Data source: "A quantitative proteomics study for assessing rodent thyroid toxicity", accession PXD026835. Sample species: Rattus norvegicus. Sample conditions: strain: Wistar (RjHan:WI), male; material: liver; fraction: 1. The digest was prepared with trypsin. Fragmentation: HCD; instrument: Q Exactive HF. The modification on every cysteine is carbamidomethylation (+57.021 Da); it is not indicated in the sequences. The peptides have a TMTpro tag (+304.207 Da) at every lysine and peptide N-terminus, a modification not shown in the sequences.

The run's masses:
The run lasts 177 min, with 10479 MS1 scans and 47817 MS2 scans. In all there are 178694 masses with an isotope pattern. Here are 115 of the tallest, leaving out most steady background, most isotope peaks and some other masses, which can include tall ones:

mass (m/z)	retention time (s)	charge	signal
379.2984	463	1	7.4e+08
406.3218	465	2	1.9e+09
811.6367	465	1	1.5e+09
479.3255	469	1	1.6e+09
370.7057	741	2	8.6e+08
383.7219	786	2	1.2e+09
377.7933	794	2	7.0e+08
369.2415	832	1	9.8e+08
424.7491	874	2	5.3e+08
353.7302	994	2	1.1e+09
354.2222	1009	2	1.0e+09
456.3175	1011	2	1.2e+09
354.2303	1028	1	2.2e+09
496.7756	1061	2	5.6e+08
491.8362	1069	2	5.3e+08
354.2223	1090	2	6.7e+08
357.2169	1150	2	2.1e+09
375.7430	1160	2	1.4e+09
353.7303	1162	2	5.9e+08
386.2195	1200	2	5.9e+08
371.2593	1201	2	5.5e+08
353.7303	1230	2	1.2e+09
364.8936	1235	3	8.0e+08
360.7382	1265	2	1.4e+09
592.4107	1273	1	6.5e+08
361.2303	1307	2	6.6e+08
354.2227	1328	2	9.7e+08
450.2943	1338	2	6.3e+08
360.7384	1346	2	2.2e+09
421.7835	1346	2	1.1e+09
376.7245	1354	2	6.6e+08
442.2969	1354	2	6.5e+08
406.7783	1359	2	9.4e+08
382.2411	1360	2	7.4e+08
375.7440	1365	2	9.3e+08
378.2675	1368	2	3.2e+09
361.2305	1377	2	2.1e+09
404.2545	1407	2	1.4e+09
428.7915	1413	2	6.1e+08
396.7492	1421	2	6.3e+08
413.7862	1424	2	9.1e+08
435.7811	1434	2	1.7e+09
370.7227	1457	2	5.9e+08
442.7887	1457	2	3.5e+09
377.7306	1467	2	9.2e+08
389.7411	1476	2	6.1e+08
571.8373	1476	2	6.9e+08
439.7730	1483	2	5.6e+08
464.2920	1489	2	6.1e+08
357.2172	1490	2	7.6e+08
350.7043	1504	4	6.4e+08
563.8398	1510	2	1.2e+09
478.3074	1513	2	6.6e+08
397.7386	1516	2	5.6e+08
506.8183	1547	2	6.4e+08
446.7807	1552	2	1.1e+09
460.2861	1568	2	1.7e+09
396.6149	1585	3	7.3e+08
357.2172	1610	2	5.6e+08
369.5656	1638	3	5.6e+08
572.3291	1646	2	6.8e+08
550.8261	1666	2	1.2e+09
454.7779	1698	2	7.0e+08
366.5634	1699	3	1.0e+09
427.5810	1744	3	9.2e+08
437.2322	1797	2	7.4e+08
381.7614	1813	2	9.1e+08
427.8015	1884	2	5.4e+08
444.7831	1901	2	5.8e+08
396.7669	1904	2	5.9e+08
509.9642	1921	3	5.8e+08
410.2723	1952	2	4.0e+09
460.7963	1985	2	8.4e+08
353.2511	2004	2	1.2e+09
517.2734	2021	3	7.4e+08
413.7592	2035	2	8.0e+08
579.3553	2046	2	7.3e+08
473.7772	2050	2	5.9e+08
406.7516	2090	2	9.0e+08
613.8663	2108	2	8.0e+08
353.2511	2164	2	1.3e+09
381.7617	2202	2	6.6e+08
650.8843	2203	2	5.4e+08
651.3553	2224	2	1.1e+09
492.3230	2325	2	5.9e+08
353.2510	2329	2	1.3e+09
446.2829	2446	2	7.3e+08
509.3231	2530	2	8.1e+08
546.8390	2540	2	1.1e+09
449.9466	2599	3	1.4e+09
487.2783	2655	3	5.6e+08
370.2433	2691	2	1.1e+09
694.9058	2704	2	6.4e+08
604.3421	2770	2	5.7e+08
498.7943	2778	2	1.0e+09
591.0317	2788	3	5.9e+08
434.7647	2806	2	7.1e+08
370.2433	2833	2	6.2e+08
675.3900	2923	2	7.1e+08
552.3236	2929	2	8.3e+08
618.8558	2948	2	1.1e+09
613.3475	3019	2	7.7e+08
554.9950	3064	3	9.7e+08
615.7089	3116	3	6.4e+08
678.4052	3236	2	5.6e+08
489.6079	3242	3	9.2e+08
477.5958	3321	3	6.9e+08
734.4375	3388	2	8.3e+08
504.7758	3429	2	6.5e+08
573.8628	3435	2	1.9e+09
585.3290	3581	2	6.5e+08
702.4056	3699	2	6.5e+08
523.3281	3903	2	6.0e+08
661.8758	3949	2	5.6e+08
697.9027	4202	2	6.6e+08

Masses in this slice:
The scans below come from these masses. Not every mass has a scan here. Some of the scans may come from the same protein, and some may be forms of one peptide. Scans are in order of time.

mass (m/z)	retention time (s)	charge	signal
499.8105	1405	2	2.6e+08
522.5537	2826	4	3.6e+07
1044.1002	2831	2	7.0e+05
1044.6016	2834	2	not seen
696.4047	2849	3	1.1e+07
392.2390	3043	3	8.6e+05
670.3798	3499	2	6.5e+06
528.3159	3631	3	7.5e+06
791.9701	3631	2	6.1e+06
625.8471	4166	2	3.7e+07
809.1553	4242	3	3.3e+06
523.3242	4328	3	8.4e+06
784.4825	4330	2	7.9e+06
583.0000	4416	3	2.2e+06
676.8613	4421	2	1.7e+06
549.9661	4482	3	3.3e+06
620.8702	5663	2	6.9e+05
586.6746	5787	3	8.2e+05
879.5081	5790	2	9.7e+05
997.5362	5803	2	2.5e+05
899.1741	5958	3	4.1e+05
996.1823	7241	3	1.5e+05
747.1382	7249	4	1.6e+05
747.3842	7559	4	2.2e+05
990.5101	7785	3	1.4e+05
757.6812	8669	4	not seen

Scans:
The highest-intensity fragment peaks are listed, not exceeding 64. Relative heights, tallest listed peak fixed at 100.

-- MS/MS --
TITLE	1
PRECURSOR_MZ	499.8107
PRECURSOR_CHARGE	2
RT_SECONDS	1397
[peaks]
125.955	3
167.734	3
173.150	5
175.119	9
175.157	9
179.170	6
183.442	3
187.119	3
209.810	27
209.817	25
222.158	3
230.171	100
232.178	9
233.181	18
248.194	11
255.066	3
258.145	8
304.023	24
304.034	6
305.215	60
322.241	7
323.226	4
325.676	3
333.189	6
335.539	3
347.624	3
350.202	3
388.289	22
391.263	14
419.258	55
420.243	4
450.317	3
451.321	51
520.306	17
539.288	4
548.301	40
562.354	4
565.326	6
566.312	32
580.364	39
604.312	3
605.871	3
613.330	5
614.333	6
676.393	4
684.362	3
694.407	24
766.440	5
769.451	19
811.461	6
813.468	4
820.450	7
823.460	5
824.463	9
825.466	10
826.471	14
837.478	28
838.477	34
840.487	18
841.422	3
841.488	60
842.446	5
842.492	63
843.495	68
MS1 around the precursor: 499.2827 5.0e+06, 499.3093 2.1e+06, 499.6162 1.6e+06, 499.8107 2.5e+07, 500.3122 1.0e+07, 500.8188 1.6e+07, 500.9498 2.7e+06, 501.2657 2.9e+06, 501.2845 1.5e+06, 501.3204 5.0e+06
Peptide matches: no peptide assigned

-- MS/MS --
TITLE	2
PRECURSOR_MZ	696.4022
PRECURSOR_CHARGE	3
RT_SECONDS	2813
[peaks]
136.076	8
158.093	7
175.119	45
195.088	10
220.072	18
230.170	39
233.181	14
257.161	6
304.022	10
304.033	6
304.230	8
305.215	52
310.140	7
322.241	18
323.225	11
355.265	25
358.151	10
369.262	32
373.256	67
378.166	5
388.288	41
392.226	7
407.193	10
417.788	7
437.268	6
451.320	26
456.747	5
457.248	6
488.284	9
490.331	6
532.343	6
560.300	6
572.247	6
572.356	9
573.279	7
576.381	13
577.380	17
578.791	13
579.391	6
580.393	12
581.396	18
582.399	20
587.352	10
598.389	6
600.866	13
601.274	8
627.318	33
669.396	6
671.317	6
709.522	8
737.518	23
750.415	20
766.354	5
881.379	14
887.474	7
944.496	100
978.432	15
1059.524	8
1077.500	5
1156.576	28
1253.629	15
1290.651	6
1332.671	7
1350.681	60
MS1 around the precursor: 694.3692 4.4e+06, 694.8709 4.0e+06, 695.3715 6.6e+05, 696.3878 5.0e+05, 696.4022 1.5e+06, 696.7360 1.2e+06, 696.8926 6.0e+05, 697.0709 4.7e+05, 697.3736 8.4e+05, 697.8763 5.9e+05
Peptide matches:
- KPPPDGHYVDVVR (99%)
From: Glutathione S-transferase alpha-4 (Gsta4, P14942)
Peak assignments: Y immonium 136.076; y1-NH3 158.093; y1 175.119; internal GH 195.088; y2-NH3 257.161; whole tag 305.215; internal PPD 310.140; internal GHY 358.151; b1^2 369.262; y3 373.256; internal YVD 378.166; internal PPPD 407.193; b2^2 417.788; y4 488.284; b5^2 572.356; y10^2 578.791; y5 587.352; b6^2 600.866; internal PPPDGH 601.274; y11^2 627.318; b7^2 669.396; a1 709.522; b1 737.518; y6 750.415; y7 887.474; y8 944.496; y9 1059.524; y10 1156.576; y11 1253.629; y12-H2O 1332.671; y12 1350.681

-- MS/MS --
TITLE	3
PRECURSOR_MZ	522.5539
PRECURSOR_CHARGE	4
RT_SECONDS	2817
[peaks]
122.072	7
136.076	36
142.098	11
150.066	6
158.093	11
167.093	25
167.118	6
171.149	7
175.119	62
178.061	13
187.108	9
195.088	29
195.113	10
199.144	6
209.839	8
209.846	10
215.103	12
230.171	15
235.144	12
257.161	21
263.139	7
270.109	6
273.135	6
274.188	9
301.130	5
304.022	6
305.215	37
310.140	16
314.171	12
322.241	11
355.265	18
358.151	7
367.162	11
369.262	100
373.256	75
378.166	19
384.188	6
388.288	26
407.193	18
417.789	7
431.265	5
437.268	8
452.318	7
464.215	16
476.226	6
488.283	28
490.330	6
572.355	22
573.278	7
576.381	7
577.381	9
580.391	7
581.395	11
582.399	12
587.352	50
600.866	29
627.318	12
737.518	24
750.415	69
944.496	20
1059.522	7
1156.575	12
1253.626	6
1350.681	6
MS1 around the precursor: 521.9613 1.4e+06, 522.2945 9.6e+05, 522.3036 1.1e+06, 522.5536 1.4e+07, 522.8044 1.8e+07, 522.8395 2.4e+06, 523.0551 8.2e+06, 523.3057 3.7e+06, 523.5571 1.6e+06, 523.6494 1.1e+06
Same neutral mass as scan 2, in a different charge state and at about the same time. Recurring here: that scan's y5, y6, y8, y9, y10, y11, y11^2 and y12.
Peptide matches:
- KPPPDGHYVDVVR (99%)
From: Glutathione S-transferase alpha-4 (Gsta4, P14942)
Peak assignments: Y immonium 136.076; y1-NH3 158.093; internal GH-CO 167.093; internal PP-CO 167.118; internal VV-CO 171.149; y1 175.119; internal VD-CO 187.108; internal GH 195.088; internal PP 195.113; internal VV 199.144; internal VD 215.103; internal YV-CO 235.144; y2-NH3 257.161; internal YV 263.139; internal PDG 270.109; internal HY-CO 273.135; y2 274.188; internal HY 301.130; whole tag 305.215; internal PPD 310.140; internal VDV 314.171; internal GHY 358.151; internal PPDG 367.162; b1^2 369.262; y3 373.256; internal YVD 378.166; internal PPPD 407.193; b2^2 417.789; internal PPPDG 464.215; y4 488.283; b5^2 572.355; y5 587.352; b6^2 600.866; y11^2 627.318; b1 737.518; y6 750.415; y8 944.496; y9 1059.522; y10 1156.575; y11 1253.626; y12 1350.681

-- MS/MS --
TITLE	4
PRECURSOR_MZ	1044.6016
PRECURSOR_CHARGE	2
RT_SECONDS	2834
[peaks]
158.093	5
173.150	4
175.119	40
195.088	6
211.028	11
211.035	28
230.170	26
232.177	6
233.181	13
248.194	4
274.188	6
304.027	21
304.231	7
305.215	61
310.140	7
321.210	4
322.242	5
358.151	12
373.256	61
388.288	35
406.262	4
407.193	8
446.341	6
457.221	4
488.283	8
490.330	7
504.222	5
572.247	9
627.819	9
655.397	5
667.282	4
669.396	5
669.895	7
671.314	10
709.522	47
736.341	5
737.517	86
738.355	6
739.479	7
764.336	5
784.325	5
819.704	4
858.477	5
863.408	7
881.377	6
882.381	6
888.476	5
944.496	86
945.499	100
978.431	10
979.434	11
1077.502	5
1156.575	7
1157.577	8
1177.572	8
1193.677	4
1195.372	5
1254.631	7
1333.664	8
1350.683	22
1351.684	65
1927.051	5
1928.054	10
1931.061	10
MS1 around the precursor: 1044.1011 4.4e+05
Peptide matches:
- KPPPDGHYVDVVR at M+1 (99%)
From: Glutathione S-transferase alpha-4 (Gsta4, P14942)
Peak assignments: y1-NH3 158.093; y1 175.119; y2 274.188; whole tag 305.215; internal PPD 310.140; internal GHY 358.151; y3 373.256; internal PPPD 407.193; internal GHYV 457.221; y4 488.283; internal PPDGH 504.222; internal PPDGHY 667.282; b7^2 669.396; b7^2 M+1 669.895; a1 709.522; b1 737.517; y8 944.496; y8 M+1 945.499; y10 1156.575; y10 M+1 1157.577; y12-NH3 1333.664; y12 1350.683; y12 M+1 1351.684

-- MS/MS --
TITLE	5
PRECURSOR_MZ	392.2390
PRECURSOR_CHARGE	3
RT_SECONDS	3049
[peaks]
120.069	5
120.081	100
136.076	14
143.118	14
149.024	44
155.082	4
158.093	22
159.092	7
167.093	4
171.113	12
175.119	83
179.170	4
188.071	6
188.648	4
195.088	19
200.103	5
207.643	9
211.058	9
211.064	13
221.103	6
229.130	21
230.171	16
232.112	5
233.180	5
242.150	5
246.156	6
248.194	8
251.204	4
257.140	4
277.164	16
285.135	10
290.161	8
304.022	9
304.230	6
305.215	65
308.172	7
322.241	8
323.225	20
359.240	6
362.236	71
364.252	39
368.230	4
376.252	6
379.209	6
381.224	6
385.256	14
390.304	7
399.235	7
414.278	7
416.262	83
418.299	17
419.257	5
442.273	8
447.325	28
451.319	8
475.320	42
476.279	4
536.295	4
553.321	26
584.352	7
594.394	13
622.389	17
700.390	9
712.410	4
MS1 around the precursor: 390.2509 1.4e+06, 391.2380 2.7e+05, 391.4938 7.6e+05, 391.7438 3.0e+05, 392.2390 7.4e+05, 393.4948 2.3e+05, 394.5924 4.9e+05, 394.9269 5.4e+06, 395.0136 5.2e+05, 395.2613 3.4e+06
Peptide matches:
- GLFHGLAR (99%)
From: Small ribosomal subunit protein uS5m (Mrps5, D3ZYT2)
Peak assignments: F immonium 120.081; internal GL-CO 143.118; y1-NH3 158.093; internal HG-CO 167.093; internal GL 171.113; y1 175.119; internal HG 195.088; y2-NH3 229.130; internal GLA 242.150; y2 246.156; internal FH-CO 257.140; y5^2 277.164; internal FH 285.135; whole tag 305.215; internal HGL 308.172; y3 359.240; b1 362.236; internal HGLA 379.209; y4-NH3 399.235; y4 416.262; a2 447.325; b2 475.320; y5-NH3 536.295; y5 553.321; a3 594.394; b3 622.389; y6 700.390

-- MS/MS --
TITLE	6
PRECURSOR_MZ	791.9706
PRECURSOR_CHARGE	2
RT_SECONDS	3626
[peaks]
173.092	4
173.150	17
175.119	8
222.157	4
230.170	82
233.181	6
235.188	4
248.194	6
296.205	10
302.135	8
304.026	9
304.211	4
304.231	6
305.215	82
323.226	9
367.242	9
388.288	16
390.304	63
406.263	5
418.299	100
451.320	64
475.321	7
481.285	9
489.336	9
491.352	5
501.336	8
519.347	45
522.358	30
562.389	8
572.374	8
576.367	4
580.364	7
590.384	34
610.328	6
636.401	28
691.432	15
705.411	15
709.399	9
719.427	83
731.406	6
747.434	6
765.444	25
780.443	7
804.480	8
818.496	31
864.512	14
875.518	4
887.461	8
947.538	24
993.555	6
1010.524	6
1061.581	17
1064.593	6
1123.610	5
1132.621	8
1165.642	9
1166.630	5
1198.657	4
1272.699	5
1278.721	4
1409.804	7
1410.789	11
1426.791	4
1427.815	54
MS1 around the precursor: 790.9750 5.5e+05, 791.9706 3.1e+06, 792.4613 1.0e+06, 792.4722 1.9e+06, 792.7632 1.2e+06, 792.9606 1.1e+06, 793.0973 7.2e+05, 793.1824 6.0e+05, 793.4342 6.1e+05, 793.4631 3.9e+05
Peptide matches:
- LTAEVENAK (99%)
Peak assignments: internal TA 173.092; internal TAE 302.135; whole tag 305.215; a1 390.304; b1 418.299; y1 451.320; a2 491.352; b2-H2O 501.336; b2 519.347; y2 522.358; a3 562.389; b3-H2O 572.374; b3 590.384; y3 636.401; a4 691.432; b4 719.427; y4-H2O 747.434; y4 765.444; b5 818.496; y5 864.512; b6 947.538; y6 993.555; b7 1061.581; y7 1064.593; b8 1132.621; y8 1165.642

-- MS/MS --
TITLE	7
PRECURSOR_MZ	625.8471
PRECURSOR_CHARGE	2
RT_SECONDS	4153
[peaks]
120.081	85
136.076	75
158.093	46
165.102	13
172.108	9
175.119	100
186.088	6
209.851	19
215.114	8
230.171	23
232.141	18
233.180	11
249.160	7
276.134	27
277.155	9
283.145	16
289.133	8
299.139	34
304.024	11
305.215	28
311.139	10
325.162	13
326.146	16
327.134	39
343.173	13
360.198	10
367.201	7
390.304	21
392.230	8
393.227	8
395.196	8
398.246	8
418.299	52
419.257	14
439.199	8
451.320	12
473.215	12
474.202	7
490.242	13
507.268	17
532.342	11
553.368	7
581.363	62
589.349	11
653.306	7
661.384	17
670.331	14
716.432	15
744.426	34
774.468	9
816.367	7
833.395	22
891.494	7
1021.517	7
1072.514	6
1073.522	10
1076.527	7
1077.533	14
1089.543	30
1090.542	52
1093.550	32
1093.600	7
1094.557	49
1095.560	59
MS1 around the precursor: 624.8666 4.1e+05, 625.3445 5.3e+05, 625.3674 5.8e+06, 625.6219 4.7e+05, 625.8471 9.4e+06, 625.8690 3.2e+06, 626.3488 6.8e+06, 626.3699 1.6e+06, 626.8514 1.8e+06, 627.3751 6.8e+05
Peptide matches:
- LYYFQGR (99%)
From: Glutathione S-transferase alpha-4 (Gsta4, P14942)
Peak assignments: F immonium 120.081; Y immonium 136.076; y1-NH3 158.093; y1 175.119; internal QG 186.088; y2-NH3 215.114; y2 232.141; internal FQ 276.134; internal YF-CO 283.145; internal YY-CO 299.139; whole tag 305.215; internal YF 311.139; internal YY 327.134; y3-NH3 343.173; y3 360.198; a1 390.304; b1 418.299; internal YFQ 439.199; internal YYF 474.202; y4-NH3 490.242; y4 507.268; a2 553.368; b2 581.363; y5-NH3 653.306; y5 670.331; a3 716.432; b3 744.426; y6-NH3 816.367; y6 833.395; b4 891.494

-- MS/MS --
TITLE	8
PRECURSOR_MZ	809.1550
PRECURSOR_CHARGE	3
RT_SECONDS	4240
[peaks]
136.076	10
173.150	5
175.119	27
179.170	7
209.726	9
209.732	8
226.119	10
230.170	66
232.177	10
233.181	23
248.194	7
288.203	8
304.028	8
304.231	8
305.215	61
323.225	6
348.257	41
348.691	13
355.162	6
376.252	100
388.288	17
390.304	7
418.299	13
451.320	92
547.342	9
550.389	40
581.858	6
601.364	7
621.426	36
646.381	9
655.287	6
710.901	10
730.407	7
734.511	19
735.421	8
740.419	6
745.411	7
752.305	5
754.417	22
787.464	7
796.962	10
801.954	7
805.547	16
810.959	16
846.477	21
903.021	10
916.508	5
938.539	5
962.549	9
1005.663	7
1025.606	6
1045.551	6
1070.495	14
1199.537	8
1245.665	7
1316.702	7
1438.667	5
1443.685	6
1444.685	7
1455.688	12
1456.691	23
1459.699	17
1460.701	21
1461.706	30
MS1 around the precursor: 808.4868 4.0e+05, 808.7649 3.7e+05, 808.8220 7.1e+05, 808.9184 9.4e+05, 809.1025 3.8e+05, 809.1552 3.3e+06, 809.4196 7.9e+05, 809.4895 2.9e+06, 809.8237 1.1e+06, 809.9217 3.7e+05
Peptide matches:
- APQEKEESLALAVK (99%)
From: Glutathione S-transferase alpha-4 (Gsta4, P14942)
Peak assignments: internal PQ 226.119; whole tag 305.215; a1 348.257; internal PQE 355.162; b1 376.252; y1 451.320; y2 550.389; b5^2 581.858; b3 601.364; y3 621.426; b6^2 646.381; b7^2 710.901; b4 730.407; y4 734.511; b8-H2O^2 745.411; b8^2 754.417; internal PQEK 787.464; b9-H2O^2 801.954; y5 805.547; b9^2 810.959; b10^2 846.477; b11^2 903.021; internal PQEKE 916.508; b12^2 938.539; y7 1005.663; y13^2 1025.606; internal PQEKEE 1045.551

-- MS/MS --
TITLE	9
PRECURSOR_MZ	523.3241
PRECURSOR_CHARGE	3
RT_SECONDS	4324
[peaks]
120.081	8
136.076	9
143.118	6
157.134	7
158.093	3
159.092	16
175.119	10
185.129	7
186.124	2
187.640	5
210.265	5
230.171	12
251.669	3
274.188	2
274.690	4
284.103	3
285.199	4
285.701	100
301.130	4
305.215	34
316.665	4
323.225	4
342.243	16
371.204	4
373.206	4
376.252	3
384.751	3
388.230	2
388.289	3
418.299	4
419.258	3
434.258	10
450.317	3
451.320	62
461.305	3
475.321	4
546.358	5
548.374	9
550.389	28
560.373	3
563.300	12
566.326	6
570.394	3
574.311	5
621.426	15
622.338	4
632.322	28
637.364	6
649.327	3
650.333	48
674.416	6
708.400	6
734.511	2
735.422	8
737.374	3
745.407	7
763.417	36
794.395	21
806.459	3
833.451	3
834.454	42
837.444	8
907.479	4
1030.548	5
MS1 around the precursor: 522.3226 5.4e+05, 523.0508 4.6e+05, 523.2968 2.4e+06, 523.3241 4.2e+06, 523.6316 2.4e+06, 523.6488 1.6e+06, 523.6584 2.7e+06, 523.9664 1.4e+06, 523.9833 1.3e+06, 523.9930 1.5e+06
Relative to scan 8, the neutral mass is about 857.49 Da lighter. Shared peaks include scan 8's y1, y2, y3 and y4.
Peptide matches:
- EESLALAVK (99%)
From: Glutathione S-transferase alpha-4 (Gsta4, P14942)
Peak assignments: internal LA-CO 157.134; internal LA 185.129; whole tag 305.215; b1 434.258; y1 451.320; y2 550.389; b2 563.300; y3 621.426; a3 622.338; b3-H2O 632.322; b3 650.333; y4 734.511; a4 735.422; b4-H2O 745.407; b4 763.417; a5 806.459; b5 834.454

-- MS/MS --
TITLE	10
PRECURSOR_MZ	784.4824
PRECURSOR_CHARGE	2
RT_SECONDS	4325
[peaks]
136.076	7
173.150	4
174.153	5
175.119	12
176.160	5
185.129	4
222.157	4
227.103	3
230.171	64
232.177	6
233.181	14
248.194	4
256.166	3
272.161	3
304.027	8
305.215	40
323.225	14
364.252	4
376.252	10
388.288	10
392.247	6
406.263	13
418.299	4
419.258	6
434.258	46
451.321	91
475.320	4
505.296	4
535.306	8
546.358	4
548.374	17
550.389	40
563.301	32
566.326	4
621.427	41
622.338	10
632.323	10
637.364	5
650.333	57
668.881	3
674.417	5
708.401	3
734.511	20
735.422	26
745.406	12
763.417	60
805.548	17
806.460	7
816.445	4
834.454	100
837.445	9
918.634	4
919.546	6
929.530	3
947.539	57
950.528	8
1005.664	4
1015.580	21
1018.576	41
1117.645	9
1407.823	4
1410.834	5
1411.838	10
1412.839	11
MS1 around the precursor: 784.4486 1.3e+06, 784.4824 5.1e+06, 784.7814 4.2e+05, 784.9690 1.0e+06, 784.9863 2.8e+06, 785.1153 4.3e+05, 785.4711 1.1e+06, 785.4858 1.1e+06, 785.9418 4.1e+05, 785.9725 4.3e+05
The same neutral mass as scan 9, in a different charge state and at about the same time. The peaks in common include scan 9's b2, b3, b4, b5, y1, y2, y3 and y4.
Peptide matches:
- EESLALAVK (99%)
From: Glutathione S-transferase alpha-4 (Gsta4, P14942)
Peak assignments: internal LA 185.129; internal ALA 256.166; internal SLA 272.161; whole tag 305.215; a1 406.263; b1 434.258; y1 451.321; a2 535.306; y2 550.389; b2 563.301; y3 621.427; a3 622.338; b3-H2O 632.323; b3 650.333; y4 734.511; a4 735.422; b4-H2O 745.406; b4 763.417; y5 805.548; a5 806.460; b5-H2O 816.445; b5 834.454; y6 918.634; a6 919.546; b6-H2O 929.530; b6 947.539; y7 1005.664; b7 1018.576; b8 1117.645
Another precursor seems to contribute: NFAAELAPK, 2+, precursor 784.97. Ions: y2 548.374; b2 566.326; b3 637.364; b4 708.401; b5 837.445; b6 950.528

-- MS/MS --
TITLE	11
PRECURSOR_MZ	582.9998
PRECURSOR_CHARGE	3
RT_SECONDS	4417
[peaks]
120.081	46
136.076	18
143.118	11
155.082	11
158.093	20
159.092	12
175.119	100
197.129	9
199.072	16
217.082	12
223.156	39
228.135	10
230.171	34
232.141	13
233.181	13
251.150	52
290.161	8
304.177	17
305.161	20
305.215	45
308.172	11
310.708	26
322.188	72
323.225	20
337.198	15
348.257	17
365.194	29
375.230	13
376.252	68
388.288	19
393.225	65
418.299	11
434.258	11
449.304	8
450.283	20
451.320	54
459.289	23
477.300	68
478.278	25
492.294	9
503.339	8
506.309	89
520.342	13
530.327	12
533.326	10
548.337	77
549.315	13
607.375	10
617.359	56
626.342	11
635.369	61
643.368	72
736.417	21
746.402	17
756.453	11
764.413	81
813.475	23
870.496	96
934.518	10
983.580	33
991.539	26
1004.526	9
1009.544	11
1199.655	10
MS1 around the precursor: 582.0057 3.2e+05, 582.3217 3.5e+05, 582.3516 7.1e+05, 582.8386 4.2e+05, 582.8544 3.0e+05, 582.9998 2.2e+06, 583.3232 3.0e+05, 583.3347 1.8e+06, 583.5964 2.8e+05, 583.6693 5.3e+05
Peptide matches:
- ATASELGGIHLAFR (99%)
From: 3-oxoacyl-[acyl-carrier-protein] reductase (Cbr4, Q7TS56)
Peak assignments: F immonium 120.081; y1-NH3 158.093; y1 175.119; internal SE-H2O 199.072; internal SE 217.082; internal IH-CO 223.156; internal LGG 228.135; internal IH 251.150; y2-H2O 304.177; y2-NH3 305.161; whole tag 305.215; internal GIH 308.172; y2 322.188; a1 348.257; internal GGIH 365.194; b1 376.252; y3 393.225; a2 449.304; b2-H2O 459.289; b2 477.300; y9^2 492.294; y4 506.309; a3 520.342; b3-H2O 530.327; b3 548.337; a4 607.375; b4-H2O 617.359; y5-NH3 626.342; b4 635.369; y5 643.368; a5 736.417; b5-H2O 746.402; y6 756.453; b5 764.413; y7 813.475; y8 870.496; b7 934.518; y9 983.580; b8 991.539; y11 1199.655

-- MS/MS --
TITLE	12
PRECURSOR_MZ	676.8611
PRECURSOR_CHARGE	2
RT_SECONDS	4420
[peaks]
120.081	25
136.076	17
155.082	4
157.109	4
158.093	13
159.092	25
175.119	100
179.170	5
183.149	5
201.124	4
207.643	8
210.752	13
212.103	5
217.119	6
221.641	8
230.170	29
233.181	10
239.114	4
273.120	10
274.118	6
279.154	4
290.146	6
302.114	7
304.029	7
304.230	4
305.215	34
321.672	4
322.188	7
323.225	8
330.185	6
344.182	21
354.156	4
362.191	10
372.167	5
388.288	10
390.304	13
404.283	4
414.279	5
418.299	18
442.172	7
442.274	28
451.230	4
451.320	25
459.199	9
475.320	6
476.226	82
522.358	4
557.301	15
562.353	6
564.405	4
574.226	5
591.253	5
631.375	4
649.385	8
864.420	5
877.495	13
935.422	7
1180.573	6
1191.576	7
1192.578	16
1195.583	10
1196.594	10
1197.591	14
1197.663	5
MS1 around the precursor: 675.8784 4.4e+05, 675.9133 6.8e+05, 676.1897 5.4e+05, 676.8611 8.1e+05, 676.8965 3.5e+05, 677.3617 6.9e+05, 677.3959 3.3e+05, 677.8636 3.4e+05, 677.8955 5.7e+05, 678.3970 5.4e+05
Peptide matches:
- LGSSLDWDR (99%)
From: Valine--tRNA ligase (Vars1, Q04462)
Peak assignments: y1-H2O 157.109; y1-NH3 158.093; W immonium 159.092; y1 175.119; internal SL 201.124; y2-NH3 273.120; internal DW-CO 274.118; y2 290.146; internal DW 302.114; whole tag 305.215; a1 390.304; b1 418.299; y3-NH3 459.199; b2 475.320; y3 476.226; b3 562.353; y4-NH3 574.226; y4 591.253; b4-H2O 631.375; b4 649.385; b6 877.495; y8 935.422

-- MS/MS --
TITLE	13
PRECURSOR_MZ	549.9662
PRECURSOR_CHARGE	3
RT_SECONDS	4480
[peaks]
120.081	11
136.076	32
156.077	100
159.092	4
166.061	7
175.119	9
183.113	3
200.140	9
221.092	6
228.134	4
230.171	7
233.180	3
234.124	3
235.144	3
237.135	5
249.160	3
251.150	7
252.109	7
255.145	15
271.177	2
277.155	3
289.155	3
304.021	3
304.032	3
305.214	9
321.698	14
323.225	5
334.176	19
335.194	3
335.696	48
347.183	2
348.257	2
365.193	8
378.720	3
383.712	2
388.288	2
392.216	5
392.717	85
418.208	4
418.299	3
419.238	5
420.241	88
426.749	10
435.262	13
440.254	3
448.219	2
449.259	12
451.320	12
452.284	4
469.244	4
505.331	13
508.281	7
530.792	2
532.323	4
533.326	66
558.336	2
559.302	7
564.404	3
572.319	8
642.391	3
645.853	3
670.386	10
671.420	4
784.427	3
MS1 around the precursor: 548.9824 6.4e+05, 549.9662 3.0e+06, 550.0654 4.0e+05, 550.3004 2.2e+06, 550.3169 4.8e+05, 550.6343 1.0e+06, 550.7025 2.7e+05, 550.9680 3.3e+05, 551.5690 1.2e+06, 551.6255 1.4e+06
Peptide matches:
- DIHNIYGLYVH (99%)
From: Glucosidase II alpha subunit (Ganab, D3ZAN3)
Peak assignments: Y immonium 136.076; y1 156.077; internal NI-CO 200.140; internal YG 221.092; internal NI 228.134; y2-H2O 237.135; internal IY-CO 249.160; internal IH 251.150; internal HN 252.109; y2 255.145; internal IY 277.155; whole tag 305.214; internal IYG 334.176; b3^2 335.696; internal IHN 365.193; b4-H2O^2 383.712; b4^2 392.717; y3 418.208; b1 420.241; b5-H2O^2 440.254; internal NIYG 448.219; b5^2 449.259; a2 505.331; b6^2 530.792; b2 533.326; b7^2 559.302; a3 642.391; b3 670.386; b4 784.427

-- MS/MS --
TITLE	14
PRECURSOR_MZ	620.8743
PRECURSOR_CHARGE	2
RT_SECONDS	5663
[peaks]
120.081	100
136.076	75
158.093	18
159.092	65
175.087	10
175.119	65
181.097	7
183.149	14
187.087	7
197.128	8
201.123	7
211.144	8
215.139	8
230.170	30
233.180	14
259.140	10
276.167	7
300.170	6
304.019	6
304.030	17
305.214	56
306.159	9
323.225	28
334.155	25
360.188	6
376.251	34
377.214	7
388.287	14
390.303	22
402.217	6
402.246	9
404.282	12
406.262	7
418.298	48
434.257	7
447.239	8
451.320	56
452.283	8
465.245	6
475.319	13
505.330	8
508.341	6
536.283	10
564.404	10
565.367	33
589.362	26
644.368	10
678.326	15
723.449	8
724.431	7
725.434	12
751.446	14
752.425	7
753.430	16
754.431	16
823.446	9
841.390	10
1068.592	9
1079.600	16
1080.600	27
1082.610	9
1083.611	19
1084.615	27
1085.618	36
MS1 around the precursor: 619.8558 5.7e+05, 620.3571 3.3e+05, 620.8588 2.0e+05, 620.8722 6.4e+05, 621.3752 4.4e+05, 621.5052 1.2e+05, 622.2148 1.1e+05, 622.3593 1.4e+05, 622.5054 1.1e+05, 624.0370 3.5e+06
Peptide matches:
- IFWLTTR (99%)
From: LLGL scribble cell polarity complex component 2 (Llgl2, A0A8I5Y153)
Peak assignments: F immonium 120.081; y1-NH3 158.093; W immonium 159.092; y1 175.119; y2-NH3 259.140; y2 276.167; whole tag 305.214; y3-NH3 360.188; y3 377.214; a1 390.303; b1 418.298; internal FWL 447.239; b2 565.367; a3 723.449; b3 751.446; y6 823.446

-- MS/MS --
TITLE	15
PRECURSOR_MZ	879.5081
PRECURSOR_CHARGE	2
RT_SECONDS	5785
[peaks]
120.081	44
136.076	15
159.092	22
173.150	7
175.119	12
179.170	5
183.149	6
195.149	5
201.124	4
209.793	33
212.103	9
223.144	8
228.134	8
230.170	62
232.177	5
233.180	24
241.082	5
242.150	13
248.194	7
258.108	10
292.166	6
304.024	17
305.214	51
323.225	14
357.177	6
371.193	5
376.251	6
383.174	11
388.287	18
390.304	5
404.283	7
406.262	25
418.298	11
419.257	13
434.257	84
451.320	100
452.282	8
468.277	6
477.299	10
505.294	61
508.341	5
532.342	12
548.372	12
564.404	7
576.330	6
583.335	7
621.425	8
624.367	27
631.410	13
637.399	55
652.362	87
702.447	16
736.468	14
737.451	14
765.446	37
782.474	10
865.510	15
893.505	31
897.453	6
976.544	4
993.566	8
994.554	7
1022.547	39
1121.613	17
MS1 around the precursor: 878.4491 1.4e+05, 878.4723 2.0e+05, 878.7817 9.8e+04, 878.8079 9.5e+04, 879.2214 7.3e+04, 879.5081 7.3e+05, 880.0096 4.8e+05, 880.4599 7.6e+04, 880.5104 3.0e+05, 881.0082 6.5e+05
Peptide matches:
- EAFLQEVWK (99%)
From: Valine--tRNA ligase (Vars1, Q04462)
Peak assignments: F immonium 120.081; W immonium 159.092; internal LQ 242.150; internal QE 258.108; whole tag 305.214; internal QEV 357.177; internal LQE 371.193; a1 406.262; b1 434.257; y1 451.320; a2 477.299; b2 505.294; a3 624.367; y2 637.399; b3 652.362; y3 736.468; a4 737.451; b4 765.446; y4 865.510; b5 893.505; y5-NH3 976.544; y5 993.566; a6 994.554; b6 1022.547; b7 1121.613

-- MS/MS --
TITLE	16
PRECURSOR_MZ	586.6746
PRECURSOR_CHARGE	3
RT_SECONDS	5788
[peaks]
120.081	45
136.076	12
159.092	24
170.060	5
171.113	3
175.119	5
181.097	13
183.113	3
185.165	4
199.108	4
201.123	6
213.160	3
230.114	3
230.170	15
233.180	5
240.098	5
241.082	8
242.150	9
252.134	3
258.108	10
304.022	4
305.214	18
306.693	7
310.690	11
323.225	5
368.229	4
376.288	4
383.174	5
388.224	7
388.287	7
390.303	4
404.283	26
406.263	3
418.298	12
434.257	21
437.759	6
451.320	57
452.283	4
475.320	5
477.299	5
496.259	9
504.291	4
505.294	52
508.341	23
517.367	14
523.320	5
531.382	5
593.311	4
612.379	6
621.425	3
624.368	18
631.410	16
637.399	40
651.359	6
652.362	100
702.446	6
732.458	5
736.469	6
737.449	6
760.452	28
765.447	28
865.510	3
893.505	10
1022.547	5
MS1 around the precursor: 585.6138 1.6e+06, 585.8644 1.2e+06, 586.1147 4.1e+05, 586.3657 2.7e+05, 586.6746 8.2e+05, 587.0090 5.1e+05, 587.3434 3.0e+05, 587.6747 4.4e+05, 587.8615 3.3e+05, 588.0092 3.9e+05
The same neutral mass as scan 15, in a different charge state and at about the same time. Shared peaks include that scan's b3, b4, b5, b6, y1, y2, y3 and y4.
Peptide matches:
- EAFLQEVWK (99%)
From: Valine--tRNA ligase (Vars1, Q04462)
Peak assignments: F immonium 120.081; W immonium 159.092; internal QE-CO 230.114; internal QE-H2O 240.098; internal LQ 242.150; internal QE 258.108; whole tag 305.214; y2-NH3^2 310.690; a1 406.263; b1 434.257; y1 451.320; a2 477.299; b2 505.294; a3 624.368; y2 637.399; b3 652.362; y3 736.469; a4 737.449; b4 765.447; y4 865.510; b5 893.505; b6 1022.547

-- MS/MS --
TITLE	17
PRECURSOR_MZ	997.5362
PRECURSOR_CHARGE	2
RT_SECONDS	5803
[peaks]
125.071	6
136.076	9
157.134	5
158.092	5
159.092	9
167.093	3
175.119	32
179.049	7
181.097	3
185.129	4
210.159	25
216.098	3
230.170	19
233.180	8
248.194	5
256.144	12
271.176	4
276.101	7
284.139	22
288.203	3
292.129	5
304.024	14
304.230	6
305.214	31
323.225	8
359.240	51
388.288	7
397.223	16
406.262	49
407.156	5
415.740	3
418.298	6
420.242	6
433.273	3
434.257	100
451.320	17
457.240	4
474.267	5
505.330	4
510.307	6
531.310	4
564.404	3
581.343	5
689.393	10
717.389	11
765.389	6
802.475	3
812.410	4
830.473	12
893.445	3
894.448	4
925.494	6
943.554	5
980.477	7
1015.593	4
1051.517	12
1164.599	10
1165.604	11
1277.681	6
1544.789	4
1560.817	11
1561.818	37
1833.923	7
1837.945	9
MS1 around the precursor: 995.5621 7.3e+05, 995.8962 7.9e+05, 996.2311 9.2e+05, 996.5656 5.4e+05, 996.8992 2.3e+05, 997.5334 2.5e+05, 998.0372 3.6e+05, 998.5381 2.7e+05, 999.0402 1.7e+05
Peptide matches:
- EPWLLASQYQDAIR (99%)
From: Glucosidase II alpha subunit (Ganab, D3ZAN3)
Peak assignments: Y immonium 136.076; internal LA-CO 157.134; y1-NH3 158.092; W immonium 159.092; y1 175.119; internal LA 185.129; internal SQ 216.098; internal PW-CO 256.144; y2-NH3 271.176; internal PW 284.139; y2 288.203; internal QY 292.129; whole tag 305.214; y3 359.240; internal PWL 397.223; a1 406.262; internal YQD 407.156; b1 434.257; y4-NH3 457.240; y4 474.267; internal PWLL 510.307; b2 531.310; internal PWLLA 581.343; a3 689.393; b3 717.389; y6 765.389; a4 802.475; b4 830.473; y7 893.445; y7 M+1 894.448; b5 943.554; y8 980.477; y9 1051.517; y10 1164.599; y10 M+1 1165.604; y11 1277.681; y13 1560.817

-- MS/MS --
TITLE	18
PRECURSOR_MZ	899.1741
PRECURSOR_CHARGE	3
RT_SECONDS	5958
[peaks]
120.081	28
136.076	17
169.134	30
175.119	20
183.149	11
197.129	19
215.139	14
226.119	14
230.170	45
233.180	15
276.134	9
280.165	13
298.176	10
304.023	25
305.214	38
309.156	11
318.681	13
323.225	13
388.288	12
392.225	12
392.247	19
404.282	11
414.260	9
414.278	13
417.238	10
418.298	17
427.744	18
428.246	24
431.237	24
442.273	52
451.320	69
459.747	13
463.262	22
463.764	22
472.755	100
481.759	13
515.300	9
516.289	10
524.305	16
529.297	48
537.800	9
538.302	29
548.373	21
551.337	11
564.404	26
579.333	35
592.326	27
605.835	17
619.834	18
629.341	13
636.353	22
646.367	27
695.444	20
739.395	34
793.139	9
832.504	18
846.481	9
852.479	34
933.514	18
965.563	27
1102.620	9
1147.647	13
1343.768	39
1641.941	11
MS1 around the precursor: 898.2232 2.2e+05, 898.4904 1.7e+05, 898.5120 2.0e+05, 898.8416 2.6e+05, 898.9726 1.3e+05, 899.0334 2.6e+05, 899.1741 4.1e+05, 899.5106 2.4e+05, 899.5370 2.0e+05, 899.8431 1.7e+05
Peptide matches:
- HHGPQTLYLPVTLSSIPVFQR at M+1 (99%)
From: Glucosidase II alpha subunit (Ganab, D3ZAN3)
Peak assignments: F immonium 120.081; Y immonium 136.076; internal PV-CO 169.134; y1 175.119; internal PV 197.129; internal TL 215.139; internal PQ 226.119; internal FQ 276.134; internal PVT-H2O 280.165; internal PVT 298.176; whole tag 305.214; b3^2 318.681; a1 414.278; b5^2 431.237; b1 442.273; b6-H2O^2 472.755; b6^2 481.759; b7-H2O^2 529.297; b7^2 538.302; a2 551.337; b2 579.333; b8^2 619.834; y5-NH3 629.341; b3 636.353; y5 646.367; y7 846.481; y8 933.514; y10 1147.647; y12 1343.768

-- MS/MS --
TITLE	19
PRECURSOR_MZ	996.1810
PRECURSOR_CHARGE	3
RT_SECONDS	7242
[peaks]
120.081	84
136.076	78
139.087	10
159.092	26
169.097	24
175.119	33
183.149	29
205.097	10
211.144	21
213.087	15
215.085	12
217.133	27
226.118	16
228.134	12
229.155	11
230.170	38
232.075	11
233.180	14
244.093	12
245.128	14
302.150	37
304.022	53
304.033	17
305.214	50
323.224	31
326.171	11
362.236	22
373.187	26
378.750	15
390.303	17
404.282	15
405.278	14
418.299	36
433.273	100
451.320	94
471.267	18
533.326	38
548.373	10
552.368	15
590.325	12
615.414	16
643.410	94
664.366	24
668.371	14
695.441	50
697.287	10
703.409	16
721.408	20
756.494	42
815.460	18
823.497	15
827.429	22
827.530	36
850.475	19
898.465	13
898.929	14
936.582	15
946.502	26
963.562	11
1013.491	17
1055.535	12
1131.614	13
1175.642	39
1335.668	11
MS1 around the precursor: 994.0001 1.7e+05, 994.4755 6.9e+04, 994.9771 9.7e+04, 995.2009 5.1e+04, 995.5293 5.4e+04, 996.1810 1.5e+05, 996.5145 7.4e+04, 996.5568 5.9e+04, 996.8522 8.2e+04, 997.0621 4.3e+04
Peptide matches:
- IDMYADGTQDLMMM[Oxidation]IIGAPFK at M+1 (45%)
- IDMYADGTQDLMM[Oxidation]MIIGAPFK at M+1 (30%)
- IDMYADGTQDLM[Oxidation]MMIIGAPFK at M+1 (20%)
From: Glutathione S-transferase alpha-4 (Gsta4, P14942)
Peak assignments under the best match: F immonium 120.081; Y immonium 136.076; internal GAP 226.118; internal ADG 244.093; whole tag 305.214; internal GAPF 373.187; a1 390.303; b1 418.299; y1 451.320; b2 533.326; b3 664.366; y3 695.441; y5 823.497; b4 827.429; b5 898.465; y6 936.582; b6 1013.491
Another precursor seems to contribute: GAPLLACGSPFGAFCPDIFLNTLSR, 3+, precursor 995.85. Ions: y1 175.119; b2 433.273; y5 590.325; b4 643.410; y6 703.409; b5 756.494; b6 827.530; y7 850.475; y8 963.562; b9 1131.614; y10 1175.642; y11 1335.668

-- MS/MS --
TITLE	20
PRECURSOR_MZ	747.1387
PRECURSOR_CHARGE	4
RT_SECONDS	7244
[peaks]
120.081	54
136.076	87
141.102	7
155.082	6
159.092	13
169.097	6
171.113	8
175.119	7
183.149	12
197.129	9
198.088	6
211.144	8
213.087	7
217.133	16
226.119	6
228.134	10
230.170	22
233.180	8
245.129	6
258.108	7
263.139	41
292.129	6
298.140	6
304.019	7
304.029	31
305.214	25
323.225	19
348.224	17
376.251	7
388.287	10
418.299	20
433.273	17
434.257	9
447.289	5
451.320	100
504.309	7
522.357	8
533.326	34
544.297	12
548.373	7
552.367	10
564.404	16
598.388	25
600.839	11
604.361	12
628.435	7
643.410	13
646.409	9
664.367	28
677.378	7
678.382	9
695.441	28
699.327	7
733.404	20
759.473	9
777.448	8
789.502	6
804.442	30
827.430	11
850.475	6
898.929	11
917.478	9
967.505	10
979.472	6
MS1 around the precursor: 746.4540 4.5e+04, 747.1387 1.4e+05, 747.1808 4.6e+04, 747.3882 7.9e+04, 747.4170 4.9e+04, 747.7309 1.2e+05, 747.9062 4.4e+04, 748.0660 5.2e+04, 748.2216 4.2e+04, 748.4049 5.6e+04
Peptide matches:
- IDMYADGTQDLMMM[Oxidation]IIGAPFK (20%)
- IDMYADGTQDLMM[Oxidation]MIIGAPFK (20%)
- IDMYADGTQDLM[Oxidation]MMIIGAPFK (15%)
From: Glutathione S-transferase alpha-4 (Gsta4, P14942), if the peptide is right
Peak assignments under the best match: F immonium 120.081; Y immonium 136.076; internal AP-CO 141.102; internal AP 169.097; internal IG 171.113; internal PF-CO 217.133; internal GAP 226.119; internal PF 245.129; whole tag 305.214; y3^2 348.224; b1 418.299; y1 451.320; b2 533.326; y2 598.388; b3 664.367; y3 695.441; b4 827.430

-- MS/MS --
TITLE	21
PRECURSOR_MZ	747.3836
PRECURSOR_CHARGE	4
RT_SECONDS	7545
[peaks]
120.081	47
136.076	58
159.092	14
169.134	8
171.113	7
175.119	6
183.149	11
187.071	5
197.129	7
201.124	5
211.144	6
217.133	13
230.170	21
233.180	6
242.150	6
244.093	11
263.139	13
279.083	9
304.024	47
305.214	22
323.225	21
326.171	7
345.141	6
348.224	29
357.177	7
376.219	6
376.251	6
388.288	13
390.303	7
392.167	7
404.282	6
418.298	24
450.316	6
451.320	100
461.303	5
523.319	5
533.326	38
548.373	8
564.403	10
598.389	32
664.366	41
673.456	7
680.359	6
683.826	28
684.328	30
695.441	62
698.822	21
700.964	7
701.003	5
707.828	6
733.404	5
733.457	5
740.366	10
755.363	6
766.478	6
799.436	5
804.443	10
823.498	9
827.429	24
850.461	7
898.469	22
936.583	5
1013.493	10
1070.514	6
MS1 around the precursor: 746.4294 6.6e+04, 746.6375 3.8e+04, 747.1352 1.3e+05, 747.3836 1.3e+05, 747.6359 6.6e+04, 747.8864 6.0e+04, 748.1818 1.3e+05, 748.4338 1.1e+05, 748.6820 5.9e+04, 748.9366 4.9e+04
Peptide matches:
- IDMYADGTQDLMMM[Oxidation]IIGAPFK at M+1 (35%)
- IDMYADGTQDLMM[Oxidation]MIIGAPFK at M+1 (30%)
- IDMYADGTQDLM[Oxidation]MMIIGAPFK at M+1 (30%)
From: Glutathione S-transferase alpha-4 (Gsta4, P14942)
Peak assignments under the best match: F immonium 120.081; Y immonium 136.076; internal IG 171.113; internal AD 187.071; internal IGA 242.150; internal QD 244.093; internal MM[Oxidation] 279.083; whole tag 305.214; internal TQD 345.141; y3^2 348.224; internal QDL 357.177; a1 390.303; internal MM[Oxidation]I 392.167; b1 418.298; y1 451.320; b2 533.326; y2 598.389; b3 664.366; y3 695.441; y4 766.478; a4 799.436; y5 823.498; b4 827.429; b5 898.469; y6 936.583; b6 1013.493; b7 1070.514

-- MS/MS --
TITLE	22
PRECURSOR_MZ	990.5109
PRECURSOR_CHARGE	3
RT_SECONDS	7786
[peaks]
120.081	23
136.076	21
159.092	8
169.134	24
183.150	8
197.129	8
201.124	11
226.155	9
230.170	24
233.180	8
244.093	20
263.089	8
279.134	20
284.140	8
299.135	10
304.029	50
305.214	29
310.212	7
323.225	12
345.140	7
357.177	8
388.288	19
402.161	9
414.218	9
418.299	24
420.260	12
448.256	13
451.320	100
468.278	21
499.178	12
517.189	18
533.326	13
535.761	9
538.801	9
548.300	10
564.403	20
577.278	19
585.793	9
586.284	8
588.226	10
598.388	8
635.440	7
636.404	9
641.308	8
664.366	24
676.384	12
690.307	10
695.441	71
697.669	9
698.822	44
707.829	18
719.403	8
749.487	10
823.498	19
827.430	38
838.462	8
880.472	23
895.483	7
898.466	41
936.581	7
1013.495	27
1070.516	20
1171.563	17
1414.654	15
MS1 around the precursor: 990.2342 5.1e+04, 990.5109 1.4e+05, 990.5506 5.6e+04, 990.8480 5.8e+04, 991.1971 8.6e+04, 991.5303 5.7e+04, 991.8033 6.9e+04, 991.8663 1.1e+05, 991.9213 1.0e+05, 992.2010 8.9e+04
Peptide matches:
- IDMYADGTQDLMMMIIGAPFK (99%)
From: Glutathione S-transferase alpha-4 (Gsta4, P14942)
Peak assignments: F immonium 120.081; Y immonium 136.076; internal QD 244.093; internal MM 263.089; whole tag 305.214; internal TQD 345.140; internal QDL 357.177; internal DGTQ 402.161; b1 418.299; y1 451.320; b2 533.326; y2 598.388; b3 664.366; y3 695.441; y5 823.498; b4 827.430; b5 898.466; y6 936.581; b6 1013.495; b7 1070.516; b8 1171.563; b10 1414.654

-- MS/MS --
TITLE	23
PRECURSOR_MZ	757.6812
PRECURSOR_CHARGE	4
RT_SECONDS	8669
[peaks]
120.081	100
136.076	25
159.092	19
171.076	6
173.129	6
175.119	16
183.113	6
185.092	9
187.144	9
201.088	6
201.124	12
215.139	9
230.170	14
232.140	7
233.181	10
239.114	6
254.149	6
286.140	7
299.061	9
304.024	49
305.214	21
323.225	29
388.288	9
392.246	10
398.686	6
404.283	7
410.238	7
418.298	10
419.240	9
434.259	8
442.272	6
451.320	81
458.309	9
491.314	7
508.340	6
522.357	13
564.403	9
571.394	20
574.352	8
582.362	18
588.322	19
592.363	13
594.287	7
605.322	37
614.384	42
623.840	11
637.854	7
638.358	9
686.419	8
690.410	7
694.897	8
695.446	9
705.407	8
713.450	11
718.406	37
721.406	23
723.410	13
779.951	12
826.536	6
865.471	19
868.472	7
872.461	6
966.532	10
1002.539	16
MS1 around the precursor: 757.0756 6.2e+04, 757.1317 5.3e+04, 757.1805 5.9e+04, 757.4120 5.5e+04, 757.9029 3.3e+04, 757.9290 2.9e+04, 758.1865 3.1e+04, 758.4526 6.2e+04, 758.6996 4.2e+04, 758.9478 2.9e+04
Peptide matches:
- LHTYLAGDAPTLADLAAVTALLLPFR (35%)
From: Valine--tRNA ligase (Vars1, Q04462), if the peptide is right
Peak assignments: F immonium 120.081; Y immonium 136.076; y1 175.119; whole tag 305.214; b4^2 410.238; b1 418.298; y3 419.240; b8^2 588.322; b9^2 623.840; b14^2 872.461

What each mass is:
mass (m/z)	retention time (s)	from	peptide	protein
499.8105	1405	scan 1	unlabelled	-
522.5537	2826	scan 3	KPPPDGHYVDVVR	Gsta4
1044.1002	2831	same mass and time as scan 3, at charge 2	KPPPDGHYVDVVR	Gsta4
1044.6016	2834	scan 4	KPPPDGHYVDVVR at M+1	Gsta4
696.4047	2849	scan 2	KPPPDGHYVDVVR	Gsta4
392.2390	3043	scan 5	GLFHGLAR	Mrps5
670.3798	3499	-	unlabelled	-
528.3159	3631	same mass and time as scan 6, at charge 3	LTAEVENAK	-
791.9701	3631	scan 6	LTAEVENAK	-
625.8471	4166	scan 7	LYYFQGR	Gsta4
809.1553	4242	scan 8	APQEKEESLALAVK	Gsta4
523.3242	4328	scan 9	EESLALAVK	Gsta4
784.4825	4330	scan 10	EESLALAVK	Gsta4
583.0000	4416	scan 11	ATASELGGIHLAFR	Cbr4
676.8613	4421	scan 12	LGSSLDWDR	Vars1
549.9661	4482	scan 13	DIHNIYGLYVH	Ganab
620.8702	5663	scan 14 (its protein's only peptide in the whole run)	IFWLTTR	Llgl2 (rests on one peptide)
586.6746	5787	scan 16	EAFLQEVWK	Vars1
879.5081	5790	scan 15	EAFLQEVWK	Vars1
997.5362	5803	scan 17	EPWLLASQYQDAIR	Ganab
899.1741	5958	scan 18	HHGPQTLYLPVTLSSIPVFQR at M+1	Ganab
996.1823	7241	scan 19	IDMYADGTQDLMMM[Oxidation]IIGAPFK at M+1 (site uncertain)	Gsta4
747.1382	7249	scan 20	IDMYADGTQDLMMM[Oxidation]IIGAPFK (only a guess)	Gsta4, if the peptide is right
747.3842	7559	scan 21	IDMYADGTQDLMMM[Oxidation]IIGAPFK at M+1 (site uncertain)	Gsta4
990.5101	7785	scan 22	IDMYADGTQDLMMMIIGAPFK	Gsta4
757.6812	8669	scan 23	LHTYLAGDAPTLADLAAVTALLLPFR (only a guess)	Vars1, if the peptide is right

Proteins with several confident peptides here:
- Scans 2, 3, 4, 7, 8, 9, 10, 19, 21 and 22: 5 peptides of Glutathione S-transferase alpha-4 (Gsta4, P14942). These scans cover residues 7-13, 92-126 and 205-217 of its 222 residues. Scan 20 may belong here too.
- Scans 12, 15 and 16: 2 peptides of Valine--tRNA ligase (Vars1, Q04462). These scans cover residues 410-418 and 434-442 of its 1264 residues. Scan 23 may belong here too.
- Scans 13, 17 and 18: 3 peptides of Glucosidase II alpha subunit (Ganab, D3ZAN3). These scans cover residues 592-602, 707-720 and 807-827 of its 966 residues.